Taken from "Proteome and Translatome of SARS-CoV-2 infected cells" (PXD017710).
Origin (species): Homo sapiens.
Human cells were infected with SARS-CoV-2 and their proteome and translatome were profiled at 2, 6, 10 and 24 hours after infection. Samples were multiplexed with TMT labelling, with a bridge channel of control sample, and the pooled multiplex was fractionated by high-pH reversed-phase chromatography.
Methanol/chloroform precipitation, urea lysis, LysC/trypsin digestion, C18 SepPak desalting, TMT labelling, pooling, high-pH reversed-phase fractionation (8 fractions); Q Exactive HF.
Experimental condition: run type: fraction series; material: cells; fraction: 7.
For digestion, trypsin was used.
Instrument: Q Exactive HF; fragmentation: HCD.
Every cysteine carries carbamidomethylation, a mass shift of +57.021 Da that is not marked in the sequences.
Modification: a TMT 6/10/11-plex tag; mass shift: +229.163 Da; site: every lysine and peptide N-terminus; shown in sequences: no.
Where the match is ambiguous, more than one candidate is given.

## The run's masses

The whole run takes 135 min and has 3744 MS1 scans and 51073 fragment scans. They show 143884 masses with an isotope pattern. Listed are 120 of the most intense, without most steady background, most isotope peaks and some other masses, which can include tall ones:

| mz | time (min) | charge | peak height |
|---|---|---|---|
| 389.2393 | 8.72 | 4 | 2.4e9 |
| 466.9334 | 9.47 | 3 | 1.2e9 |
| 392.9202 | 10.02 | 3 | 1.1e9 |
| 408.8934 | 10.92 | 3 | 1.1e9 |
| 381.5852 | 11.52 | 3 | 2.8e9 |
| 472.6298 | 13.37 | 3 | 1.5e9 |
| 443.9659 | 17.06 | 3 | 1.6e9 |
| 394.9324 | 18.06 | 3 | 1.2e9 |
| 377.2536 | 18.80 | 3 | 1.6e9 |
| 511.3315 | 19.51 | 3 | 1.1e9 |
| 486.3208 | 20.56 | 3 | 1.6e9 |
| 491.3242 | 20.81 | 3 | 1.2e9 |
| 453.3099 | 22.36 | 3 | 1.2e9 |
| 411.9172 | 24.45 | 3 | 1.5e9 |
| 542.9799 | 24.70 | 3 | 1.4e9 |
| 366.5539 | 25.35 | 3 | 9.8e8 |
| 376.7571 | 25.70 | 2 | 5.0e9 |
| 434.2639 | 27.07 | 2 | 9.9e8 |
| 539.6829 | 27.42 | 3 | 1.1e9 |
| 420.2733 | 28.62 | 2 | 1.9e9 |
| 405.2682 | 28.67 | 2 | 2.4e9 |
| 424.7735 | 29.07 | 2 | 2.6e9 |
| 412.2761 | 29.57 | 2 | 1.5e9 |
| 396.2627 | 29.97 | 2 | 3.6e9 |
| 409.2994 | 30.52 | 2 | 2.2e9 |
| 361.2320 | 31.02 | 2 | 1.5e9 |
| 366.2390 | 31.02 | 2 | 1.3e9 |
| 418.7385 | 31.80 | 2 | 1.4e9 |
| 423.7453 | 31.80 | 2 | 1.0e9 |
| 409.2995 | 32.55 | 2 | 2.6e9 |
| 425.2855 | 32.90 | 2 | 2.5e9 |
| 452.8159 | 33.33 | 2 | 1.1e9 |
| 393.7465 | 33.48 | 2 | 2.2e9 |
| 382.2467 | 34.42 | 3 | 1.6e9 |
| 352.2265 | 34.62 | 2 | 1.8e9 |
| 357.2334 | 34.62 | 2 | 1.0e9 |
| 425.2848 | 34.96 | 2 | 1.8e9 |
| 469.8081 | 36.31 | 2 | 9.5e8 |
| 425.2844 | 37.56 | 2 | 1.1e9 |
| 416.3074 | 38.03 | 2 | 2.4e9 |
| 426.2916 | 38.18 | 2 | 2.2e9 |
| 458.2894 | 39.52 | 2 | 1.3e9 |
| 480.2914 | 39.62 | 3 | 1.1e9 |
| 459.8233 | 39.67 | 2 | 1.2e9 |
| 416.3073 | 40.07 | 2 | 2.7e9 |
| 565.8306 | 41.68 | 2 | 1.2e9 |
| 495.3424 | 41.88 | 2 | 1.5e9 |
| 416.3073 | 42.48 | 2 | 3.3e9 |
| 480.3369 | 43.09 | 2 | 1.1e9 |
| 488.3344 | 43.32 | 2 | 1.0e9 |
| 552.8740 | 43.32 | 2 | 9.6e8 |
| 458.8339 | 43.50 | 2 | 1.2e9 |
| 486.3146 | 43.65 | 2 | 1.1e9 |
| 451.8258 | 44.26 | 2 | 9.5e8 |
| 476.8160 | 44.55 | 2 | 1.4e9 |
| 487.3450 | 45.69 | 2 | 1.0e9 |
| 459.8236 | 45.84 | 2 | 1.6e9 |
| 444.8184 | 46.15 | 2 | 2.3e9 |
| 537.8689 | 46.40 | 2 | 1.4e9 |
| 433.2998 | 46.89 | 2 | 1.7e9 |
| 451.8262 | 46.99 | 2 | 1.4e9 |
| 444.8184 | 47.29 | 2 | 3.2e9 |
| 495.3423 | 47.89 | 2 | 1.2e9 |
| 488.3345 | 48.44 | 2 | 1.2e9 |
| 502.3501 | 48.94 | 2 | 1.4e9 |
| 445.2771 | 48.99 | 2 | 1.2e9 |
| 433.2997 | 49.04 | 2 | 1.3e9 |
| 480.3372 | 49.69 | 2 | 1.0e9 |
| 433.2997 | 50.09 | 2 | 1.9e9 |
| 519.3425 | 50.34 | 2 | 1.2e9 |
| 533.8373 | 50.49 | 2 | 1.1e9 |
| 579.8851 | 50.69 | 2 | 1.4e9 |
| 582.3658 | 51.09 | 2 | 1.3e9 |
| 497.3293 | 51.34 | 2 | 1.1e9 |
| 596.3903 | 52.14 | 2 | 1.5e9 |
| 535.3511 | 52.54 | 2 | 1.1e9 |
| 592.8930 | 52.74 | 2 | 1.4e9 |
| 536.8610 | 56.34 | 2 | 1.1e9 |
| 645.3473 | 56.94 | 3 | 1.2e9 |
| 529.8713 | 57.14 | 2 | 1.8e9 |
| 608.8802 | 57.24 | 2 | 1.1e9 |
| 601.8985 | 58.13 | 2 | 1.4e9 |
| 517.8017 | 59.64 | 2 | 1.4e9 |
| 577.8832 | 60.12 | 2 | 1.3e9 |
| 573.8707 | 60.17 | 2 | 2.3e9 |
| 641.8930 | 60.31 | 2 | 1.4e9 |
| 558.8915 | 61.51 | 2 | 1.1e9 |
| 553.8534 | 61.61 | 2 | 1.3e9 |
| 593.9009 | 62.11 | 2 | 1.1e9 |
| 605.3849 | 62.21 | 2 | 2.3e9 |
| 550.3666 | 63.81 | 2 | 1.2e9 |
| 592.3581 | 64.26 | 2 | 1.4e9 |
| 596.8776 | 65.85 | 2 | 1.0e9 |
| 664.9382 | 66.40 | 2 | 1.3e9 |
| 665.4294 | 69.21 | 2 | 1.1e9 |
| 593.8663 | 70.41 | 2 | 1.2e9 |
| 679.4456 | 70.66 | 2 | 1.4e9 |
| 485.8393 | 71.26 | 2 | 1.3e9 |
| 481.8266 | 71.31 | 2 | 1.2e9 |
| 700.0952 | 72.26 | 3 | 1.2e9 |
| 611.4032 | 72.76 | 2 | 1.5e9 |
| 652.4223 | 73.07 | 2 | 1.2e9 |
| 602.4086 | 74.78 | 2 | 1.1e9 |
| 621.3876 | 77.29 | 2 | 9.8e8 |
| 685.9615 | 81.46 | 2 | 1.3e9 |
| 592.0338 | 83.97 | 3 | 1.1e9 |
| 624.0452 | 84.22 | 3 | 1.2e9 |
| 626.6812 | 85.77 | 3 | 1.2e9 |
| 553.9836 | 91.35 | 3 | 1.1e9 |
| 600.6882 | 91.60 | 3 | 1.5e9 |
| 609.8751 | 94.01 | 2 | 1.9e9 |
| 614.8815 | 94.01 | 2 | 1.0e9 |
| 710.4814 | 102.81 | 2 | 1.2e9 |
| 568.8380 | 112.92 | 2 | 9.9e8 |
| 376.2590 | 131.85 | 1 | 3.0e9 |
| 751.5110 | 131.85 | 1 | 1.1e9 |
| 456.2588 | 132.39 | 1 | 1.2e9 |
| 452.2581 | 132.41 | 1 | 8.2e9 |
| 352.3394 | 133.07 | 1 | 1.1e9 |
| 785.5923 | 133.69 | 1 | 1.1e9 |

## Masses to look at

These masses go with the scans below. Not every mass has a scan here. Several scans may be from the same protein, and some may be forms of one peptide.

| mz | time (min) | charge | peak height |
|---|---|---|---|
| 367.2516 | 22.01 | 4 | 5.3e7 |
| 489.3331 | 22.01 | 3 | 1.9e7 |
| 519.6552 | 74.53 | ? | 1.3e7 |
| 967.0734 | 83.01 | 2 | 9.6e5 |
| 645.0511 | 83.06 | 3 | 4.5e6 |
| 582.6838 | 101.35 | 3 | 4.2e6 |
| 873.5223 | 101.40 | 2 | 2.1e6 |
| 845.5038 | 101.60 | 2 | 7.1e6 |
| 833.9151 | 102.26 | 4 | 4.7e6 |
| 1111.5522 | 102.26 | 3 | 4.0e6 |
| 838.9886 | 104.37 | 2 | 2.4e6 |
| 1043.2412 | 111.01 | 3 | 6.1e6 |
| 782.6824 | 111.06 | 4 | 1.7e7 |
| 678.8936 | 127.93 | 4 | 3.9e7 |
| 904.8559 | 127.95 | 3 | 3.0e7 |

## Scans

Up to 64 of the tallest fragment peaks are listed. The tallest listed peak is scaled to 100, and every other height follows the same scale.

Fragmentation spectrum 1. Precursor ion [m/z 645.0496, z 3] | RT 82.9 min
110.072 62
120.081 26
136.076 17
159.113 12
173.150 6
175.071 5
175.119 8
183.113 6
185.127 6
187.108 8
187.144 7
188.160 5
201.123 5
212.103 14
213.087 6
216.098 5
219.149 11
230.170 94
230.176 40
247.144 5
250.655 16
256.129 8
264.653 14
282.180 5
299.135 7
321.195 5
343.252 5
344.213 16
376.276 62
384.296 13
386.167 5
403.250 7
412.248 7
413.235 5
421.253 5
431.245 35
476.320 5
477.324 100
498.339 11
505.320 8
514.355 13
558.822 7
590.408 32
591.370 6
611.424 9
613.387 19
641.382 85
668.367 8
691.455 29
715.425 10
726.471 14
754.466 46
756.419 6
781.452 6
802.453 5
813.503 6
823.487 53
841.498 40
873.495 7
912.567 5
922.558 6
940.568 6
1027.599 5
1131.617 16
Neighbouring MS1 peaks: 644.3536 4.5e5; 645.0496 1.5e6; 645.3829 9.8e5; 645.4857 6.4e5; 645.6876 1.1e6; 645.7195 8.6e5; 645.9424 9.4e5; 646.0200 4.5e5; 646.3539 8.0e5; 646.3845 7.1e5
Marked peaks: 477.32 y2 | 230.17 cleaved tag | 641.38 b4 | 376.28 y1 | 823.49 b6-H2O | 754.47 b5 | 841.50 b6 | 431.25 b2 | 590.41 y3 | 691.46 y4 | 613.39 a4 | 344.21 b1 | 726.47 a5 | 159.11 internal-SV-CO | 187.11 internal-SV | 403.25 a2 | 940.57 b7 | 922.56 b7-H2O | 183.11 internal-LS-H2O | 813.50 a6 | 216.10 internal-SQ | 1027.60 b8 | 413.24 b2-H2O | 912.57 a7 | 175.07 internal-SS | 201.12 internal-LS
Putative peptide: NSPLLSVSSQTITK, 0.99
Source protein: RING finger protein 214 (RNF214, Q8ND24)

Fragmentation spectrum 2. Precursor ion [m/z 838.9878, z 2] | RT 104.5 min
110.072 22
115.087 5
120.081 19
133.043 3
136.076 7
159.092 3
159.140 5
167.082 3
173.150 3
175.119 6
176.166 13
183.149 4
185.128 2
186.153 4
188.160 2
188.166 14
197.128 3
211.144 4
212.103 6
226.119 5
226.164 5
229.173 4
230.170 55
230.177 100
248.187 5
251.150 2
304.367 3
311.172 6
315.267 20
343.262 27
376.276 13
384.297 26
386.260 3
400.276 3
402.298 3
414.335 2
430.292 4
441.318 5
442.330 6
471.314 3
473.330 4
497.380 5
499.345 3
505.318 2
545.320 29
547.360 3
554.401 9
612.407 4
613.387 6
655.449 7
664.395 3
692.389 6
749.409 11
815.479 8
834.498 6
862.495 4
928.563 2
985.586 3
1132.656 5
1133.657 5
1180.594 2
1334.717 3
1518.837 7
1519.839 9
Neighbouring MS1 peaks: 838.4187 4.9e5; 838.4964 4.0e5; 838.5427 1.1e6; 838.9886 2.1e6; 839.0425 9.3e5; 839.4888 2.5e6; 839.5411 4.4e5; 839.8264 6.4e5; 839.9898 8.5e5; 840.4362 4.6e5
Marked peaks: nothing assigned
Putative peptide: not identified

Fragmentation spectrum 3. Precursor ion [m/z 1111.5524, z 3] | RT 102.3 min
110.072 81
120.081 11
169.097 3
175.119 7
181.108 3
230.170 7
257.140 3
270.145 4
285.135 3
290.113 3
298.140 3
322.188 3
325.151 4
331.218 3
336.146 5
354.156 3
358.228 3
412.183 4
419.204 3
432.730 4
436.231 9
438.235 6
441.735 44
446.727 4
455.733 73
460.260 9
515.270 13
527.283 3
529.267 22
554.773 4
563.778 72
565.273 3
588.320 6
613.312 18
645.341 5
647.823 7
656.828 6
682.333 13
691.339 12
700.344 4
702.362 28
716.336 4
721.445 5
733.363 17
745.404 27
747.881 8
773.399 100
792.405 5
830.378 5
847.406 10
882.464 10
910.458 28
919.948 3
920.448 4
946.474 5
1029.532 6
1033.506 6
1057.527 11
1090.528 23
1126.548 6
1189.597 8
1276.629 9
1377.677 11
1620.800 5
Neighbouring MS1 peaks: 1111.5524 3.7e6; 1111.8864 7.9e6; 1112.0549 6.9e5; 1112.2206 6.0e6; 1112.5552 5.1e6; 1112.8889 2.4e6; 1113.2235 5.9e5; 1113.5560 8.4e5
Marked peaks: 773.40 b6 | 110.07 imm H | 455.73 b7++ | 563.78 b9++ | 910.46 b7 | 702.36 b5 | 745.40 a6 | 1090.53 y10 | 529.27 b8++ | 613.31 b10++ | 733.36 y6 | 691.34 b12-H2O++ | 1377.68 y13 | 120.08 imm F | 1057.53 b8 | 847.41 y7 | 882.46 a7 | 436.23 y3 | 1276.63 y12 | 460.26 b2 | 1189.60 y11 | 747.88 b13-H2O++ | 230.17 cleaved tag | 647.82 b11-H2O++ | 175.12 y1 | 656.83 b11++ | 1033.51 y9 | 1029.53 a8 | 1126.55 b9 | 588.32 b3 | 336.15 internal-HFS(-h2o)-H2O | 1620.80 y16 | 830.38 y7-NH3 | 946.47 y8 | 645.34 b4 | 792.41 b14++ | 446.73 b7-H2O++ | 920.45 b17-NH3++ | 412.18 internal-NPAE | 700.34 b12++ | 554.77 b9-H2O++ | 716.34 y6-NH3 | 257.14 internal-HF-CO | 419.20 y3-NH3 | 331.22 b1 | 919.95 b17-H2O++ | 354.16 internal-HFS(-h2o) | 169.10 internal-S(-h2o)V | 565.27 y4 | 285.14 internal-HF | 322.19 y2 | 298.14 internal-PAE
Putative peptide: TEQGGAHFS(-h2o)VSSLAEGSVTSVGSVNPAENFR, 0.90
Source protein: X-ray repair cross-complementing protein 5 (XRCC5, P13010)

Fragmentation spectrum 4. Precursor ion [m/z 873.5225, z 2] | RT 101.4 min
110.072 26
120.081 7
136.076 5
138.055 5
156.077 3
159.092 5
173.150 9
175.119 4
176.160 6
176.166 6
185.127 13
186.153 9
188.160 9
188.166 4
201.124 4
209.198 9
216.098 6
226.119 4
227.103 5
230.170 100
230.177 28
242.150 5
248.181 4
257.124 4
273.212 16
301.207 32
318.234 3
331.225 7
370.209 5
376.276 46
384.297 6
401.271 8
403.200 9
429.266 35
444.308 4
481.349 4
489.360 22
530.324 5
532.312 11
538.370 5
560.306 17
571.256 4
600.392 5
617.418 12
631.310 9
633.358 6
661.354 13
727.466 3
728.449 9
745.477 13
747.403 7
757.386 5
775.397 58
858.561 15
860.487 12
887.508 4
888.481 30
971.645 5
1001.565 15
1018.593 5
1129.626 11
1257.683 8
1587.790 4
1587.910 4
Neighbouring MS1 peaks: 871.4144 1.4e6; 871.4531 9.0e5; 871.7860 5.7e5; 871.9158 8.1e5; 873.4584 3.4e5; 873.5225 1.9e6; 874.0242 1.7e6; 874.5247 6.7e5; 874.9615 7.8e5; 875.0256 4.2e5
Marked peaks: 230.17 cleaved tag | 775.40 b5 | 376.28 y1 | 429.27 b2 | 301.21 b1 | 888.48 b6 | 489.36 y2 | 560.31 b3 | 273.21 a1 | 858.56 y5 | 1001.57 b7 | 661.35 b4 | 745.48 y4 | 860.49 a6 | 617.42 y3 | 532.31 a3 | 1129.63 b8 | 728.45 y4-NH3 | 401.27 a2 | 1257.68 b9 | 747.40 a5 | 216.10 internal-TN | 633.36 a4 | 242.15 internal-LQ | 971.65 y6 | 600.39 y3-NH3 | 757.39 b5-H2O | 370.21 internal-LQQ | 257.12 internal-QQ | 727.47 y4-H2O
Putative peptide: AQMTNILQQIK, 0.99
Source protein: RING finger protein 214 (RNF214, Q8ND24)

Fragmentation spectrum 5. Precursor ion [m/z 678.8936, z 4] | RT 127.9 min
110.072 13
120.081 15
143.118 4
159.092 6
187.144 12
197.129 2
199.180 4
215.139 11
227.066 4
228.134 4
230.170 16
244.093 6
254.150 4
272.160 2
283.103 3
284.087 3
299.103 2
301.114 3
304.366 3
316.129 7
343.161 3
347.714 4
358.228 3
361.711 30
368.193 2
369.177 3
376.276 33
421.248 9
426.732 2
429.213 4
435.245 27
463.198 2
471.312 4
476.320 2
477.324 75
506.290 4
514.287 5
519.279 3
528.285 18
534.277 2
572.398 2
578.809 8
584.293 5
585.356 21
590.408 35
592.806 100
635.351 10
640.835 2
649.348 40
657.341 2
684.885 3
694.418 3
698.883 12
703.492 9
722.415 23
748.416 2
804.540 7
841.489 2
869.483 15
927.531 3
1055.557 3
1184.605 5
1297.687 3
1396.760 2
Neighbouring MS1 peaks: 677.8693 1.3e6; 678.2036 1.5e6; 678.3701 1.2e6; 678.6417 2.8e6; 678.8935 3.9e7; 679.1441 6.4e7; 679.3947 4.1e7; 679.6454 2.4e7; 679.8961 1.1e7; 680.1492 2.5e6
Marked peaks: 592.81 b7++ | 477.32 y2 | 649.35 b8++ | 590.41 y3 | 376.28 y1 | 361.71 b4++ | 435.25 b5++ | 722.42 b4 | 585.36 b3 | 528.29 b6++ | 230.17 cleaved tag | 869.48 b5 | 120.08 imm F | 110.07 imm H | 187.14 internal-IT-CO | 698.88 b9++ | 215.14 internal-IT | 703.49 y4 | 804.54 y5 | 316.13 internal-WE | 159.09 imm W | 244.09 internal-QD | 1184.61 b7 | 584.29 b7-NH3++ | 429.21 internal-WEI | 471.31 b2 | 254.15 internal-GIT-H2O | 228.13 internal-LN | 694.42 a4 | 1297.69 b8 | 358.23 b1 | 519.28 b6-H2O++ | 301.11 internal-QDG | 343.16 internal-VQD | 1055.56 b6 | 197.13 internal-IT-H2O | 426.73 b5-NH3++ | 463.20 internal-FWE | 1396.76 b9 | 841.49 a5 | 272.16 internal-GIT | 640.84 b8-NH3++ | 748.42 b10++ | 572.40 y3-H2O
Putative peptide: QLNHFWEIVVQDGITLITK, 0.99
Source protein: X-ray repair cross-complementing protein 5 (XRCC5, P13010)

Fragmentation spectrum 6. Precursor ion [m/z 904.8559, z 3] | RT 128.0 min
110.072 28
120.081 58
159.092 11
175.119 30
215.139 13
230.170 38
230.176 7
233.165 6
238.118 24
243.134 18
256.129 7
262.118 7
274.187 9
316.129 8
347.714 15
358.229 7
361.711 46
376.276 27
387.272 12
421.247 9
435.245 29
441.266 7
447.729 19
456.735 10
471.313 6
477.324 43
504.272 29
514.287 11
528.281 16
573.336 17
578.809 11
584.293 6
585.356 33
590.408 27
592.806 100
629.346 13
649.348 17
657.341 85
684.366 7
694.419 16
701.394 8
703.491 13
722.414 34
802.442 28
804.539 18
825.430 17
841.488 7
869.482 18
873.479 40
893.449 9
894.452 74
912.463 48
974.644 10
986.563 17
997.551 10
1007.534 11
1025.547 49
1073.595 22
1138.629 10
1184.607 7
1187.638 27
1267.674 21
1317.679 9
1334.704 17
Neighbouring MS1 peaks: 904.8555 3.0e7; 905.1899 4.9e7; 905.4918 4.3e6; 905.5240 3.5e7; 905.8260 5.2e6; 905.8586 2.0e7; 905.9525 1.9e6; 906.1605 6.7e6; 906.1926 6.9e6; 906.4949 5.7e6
Same neutral mass as scan 5, at another charge and at about the same time. Recurring here: that scan's b7, b7++, b8++, y1, y2, y3, y4 and y5.
Marked peaks: 592.81 b7++ | 120.08 imm F | 361.71 b4++ | 477.32 y2 | 230.17 cleaved tag | 722.41 b4 | 585.36 b3 | 435.25 b5++ | 110.07 imm H | 590.41 y3 | 376.28 y1 | 804.54 y5 | 869.48 b5 | 649.35 b8++ | 528.28 b6++ | 694.42 a4 | 703.49 y4 | 159.09 imm W | 974.64 y7 | 358.23 b1 | 1184.61 b7 | 841.49 a5 | 471.31 b2 | 584.29 b7-NH3++
Putative peptide: QLNHFWEIVVQDGITLITK, 0.99
Source protein: X-ray repair cross-complementing protein 5 (XRCC5, P13010)

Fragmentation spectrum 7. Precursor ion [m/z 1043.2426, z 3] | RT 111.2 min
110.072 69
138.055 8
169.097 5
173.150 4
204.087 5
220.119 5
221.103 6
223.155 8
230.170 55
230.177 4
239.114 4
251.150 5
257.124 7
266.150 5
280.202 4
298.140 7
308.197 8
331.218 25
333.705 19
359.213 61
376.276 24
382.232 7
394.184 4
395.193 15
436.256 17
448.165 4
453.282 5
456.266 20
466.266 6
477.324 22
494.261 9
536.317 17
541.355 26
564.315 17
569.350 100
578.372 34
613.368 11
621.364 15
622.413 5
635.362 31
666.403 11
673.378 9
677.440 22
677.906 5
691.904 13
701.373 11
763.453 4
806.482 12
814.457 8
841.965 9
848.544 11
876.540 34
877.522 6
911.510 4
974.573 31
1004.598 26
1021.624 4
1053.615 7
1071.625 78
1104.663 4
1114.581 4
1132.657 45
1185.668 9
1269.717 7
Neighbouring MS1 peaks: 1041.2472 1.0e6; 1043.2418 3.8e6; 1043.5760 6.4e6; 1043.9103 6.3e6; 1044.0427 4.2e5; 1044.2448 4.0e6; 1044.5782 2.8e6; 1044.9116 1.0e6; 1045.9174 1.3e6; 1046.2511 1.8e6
Marked peaks: 569.35 b3 | 1071.63 y8 | 110.07 imm H | 359.21 b1 | 230.17 cleaved tag | 1132.66 b8 | 578.37 y3 | 876.54 b6 | 635.36 b9++ | 974.57 y7 | 1004.60 b7 | 541.36 a3 | 331.22 a1 | 376.28 y1 | 677.44 y4 | 477.32 y2 | 456.27 b2 | 436.26 internal-PPIQ | 536.32 y8++ | 564.32 internal-PPIQQ | 395.19 internal-PPAE | 691.90 b10++ | 806.48 y5 | 666.40 b4 | 701.37 internal-PPIQQH | 848.54 a6 | 841.97 b12++ | 494.26 internal-PPAEV | 1185.67 y9 | 223.16 internal-HI-CO | 308.20 internal-PLP | 1053.62 y8-H2O | 298.14 internal-PAE | 1269.72 b9 | 257.12 internal-QQ | 877.52 y6 | 169.10 internal-PA | 251.15 internal-HI | 266.15 internal-PPA | 1104.66 a8 | 763.45 b5 | 448.17 internal-WNM(ox) | 394.18 internal-QQH
Putative peptide: EPLPPIQQHIWNM(ox)LNPPAEVTTK, 0.99
Source protein: X-ray repair cross-complementing protein 5 (XRCC5, P13010)

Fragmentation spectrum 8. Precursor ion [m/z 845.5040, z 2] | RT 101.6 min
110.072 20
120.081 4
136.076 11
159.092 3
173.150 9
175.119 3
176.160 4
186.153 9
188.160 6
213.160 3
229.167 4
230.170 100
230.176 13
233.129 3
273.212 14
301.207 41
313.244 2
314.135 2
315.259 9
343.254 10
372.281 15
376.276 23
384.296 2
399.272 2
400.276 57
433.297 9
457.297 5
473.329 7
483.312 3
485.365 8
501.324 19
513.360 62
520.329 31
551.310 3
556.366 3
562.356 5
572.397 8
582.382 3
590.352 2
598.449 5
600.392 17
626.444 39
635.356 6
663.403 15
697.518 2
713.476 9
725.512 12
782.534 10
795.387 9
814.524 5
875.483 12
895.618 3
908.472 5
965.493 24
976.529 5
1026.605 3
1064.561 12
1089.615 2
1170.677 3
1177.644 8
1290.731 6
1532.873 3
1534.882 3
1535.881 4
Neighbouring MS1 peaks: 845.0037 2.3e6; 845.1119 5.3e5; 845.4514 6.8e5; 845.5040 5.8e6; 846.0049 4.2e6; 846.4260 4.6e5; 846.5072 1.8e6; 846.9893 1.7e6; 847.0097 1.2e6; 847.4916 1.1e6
Marked peaks: 230.17 cleaved tag | 513.36 b3 | 400.28 b2 | 301.21 b1 | 626.44 b4 | 520.33 y3 | 965.49 y7 | 376.28 y1 | 372.28 a2 | 273.21 a1 | 1064.56 y8 | 725.51 b5 | 782.53 b6 | 795.39 y5 | 433.30 y2 | 1177.64 y9 | 485.37 a3 | 635.36 y4 | 1290.73 y10 | 598.45 a4 | 908.47 y6 | 213.16 internal-VL | 1170.68 b9 | 895.62 b7 | 697.52 a5
Putative peptide: AVLLVGLCDSGK, 0.99
Source protein: Signal recognition particle receptor subunit beta (SRPRB, Q9Y5M8)

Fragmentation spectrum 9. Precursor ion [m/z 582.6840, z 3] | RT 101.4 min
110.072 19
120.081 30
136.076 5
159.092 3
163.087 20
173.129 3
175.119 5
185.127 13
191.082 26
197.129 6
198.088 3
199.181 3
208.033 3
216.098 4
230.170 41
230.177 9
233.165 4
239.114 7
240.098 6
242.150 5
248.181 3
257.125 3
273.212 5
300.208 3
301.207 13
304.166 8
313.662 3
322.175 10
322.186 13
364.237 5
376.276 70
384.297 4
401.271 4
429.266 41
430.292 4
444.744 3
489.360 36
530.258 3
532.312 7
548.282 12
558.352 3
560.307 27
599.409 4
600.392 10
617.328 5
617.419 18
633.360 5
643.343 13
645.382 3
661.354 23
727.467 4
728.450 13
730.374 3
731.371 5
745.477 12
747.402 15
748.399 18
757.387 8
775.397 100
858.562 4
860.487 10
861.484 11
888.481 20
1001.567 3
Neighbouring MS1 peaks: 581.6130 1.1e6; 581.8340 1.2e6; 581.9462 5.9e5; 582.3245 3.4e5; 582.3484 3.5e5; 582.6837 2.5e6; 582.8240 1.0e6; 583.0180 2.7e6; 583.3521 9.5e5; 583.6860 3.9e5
The same neutral mass as scan 4, at another charge and at about the same time. Shared peaks include that scan's b5, b6, b7, y1, y2, y3, y4 and y5.
Marked peaks: 775.40 b5 | 376.28 y1 | 230.17 cleaved tag | 429.27 b2 | 489.36 y2 | 560.31 b3 | 661.35 b4 | 888.48 b6 | 617.42 y3 | 747.40 a5 | 301.21 b1 | 728.45 y4-NH3 | 643.34 b4-H2O | 745.48 y4 | 861.48 a6 isotope | 860.49 a6 | 600.39 y3-NH3 | 757.39 b5-H2O | 532.31 a3 | 242.15 internal-LQ | 633.36 a4 | 273.21 a1 | 401.27 a2 | 216.10 internal-TN | 727.47 y4-H2O | 858.56 y5 | 599.41 y3-H2O | 198.09 internal-TN-H2O | 1001.57 b7 | 257.13 internal-QQ
Putative peptide: AQMTNILQQIK, 0.99
Source protein: RING finger protein 214 (RNF214, Q8ND24)

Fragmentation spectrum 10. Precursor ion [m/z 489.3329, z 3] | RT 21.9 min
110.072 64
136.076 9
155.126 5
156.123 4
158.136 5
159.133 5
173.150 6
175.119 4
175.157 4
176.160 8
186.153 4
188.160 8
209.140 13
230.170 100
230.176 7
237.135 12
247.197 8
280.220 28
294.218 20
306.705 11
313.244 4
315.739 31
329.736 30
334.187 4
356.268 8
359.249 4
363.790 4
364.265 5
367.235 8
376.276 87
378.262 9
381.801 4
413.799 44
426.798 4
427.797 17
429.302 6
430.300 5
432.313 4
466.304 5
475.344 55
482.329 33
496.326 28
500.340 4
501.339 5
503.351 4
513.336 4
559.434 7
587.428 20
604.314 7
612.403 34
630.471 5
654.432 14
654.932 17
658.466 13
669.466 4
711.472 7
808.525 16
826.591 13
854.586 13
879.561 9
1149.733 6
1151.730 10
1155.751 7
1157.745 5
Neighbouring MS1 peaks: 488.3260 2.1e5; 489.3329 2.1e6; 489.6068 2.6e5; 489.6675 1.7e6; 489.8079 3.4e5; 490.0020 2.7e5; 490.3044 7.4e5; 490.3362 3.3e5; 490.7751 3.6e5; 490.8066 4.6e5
Marked peaks: 230.17 cleaved tag | 376.28 y1 | 110.07 imm H | 475.34 y2 | 612.40 y3 | 329.74 b2++ | 496.33 b5++ | 294.22 b1++ | 587.43 b1 | 427.80 b4++ | 808.53 y5 | 854.59 b4 | 826.59 a4 | 658.47 b2 | 209.14 internal-VH-CO | 237.14 internal-VH | 306.71 y3++ | 378.26 b3++ | 879.56 y6 | 559.43 a1 | 711.47 y4 | 630.47 a2 | 334.19 internal-PVH | 359.25 y1-NH3
Putative peptide: KAPVHVK, 0.99
Source protein: Bifunctional glutamate/proline--tRNA ligase (EPRS1, P07814)

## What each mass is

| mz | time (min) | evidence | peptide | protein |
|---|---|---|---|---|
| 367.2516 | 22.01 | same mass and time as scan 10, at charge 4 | KAPVHVK | EPRS1 |
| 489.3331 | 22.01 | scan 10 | KAPVHVK | EPRS1 |
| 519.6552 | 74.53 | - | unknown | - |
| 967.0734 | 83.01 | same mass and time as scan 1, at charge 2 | NSPLLSVSSQTITK | RNF214 |
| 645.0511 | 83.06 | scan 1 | NSPLLSVSSQTITK | RNF214 |
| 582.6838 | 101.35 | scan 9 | AQMTNILQQIK | RNF214 |
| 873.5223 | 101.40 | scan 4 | AQMTNILQQIK | RNF214 |
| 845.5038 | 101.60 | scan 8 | AVLLVGLCDSGK | SRPRB |
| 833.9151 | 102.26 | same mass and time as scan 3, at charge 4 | TEQGGAHFS(-h2o)VSSLAEGSVTSVGSVNPAENFR | XRCC5 |
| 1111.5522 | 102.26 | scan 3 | TEQGGAHFS(-h2o)VSSLAEGSVTSVGSVNPAENFR | XRCC5 |
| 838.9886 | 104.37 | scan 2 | unknown | - |
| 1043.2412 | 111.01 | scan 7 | EPLPPIQQHIWNM(ox)LNPPAEVTTK | XRCC5 |
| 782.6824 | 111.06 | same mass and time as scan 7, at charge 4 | EPLPPIQQHIWNM(ox)LNPPAEVTTK | XRCC5 |
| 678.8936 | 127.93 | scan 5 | QLNHFWEIVVQDGITLITK | XRCC5 |
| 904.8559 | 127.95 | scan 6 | QLNHFWEIVVQDGITLITK | XRCC5 |

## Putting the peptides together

- Scans 1, 4 and 9: 2 peptides of RING finger protein 214 (RNF214, Q8ND24). These scans cover residues 46-59 and 572-582 of its 703 residues.
- Scans 3, 5, 6 and 7: 3 peptides of X-ray repair cross-complementing protein 5 (XRCC5, P13010). These scans cover residues 503-525, 569-599 and 670-688 of its 732 residues.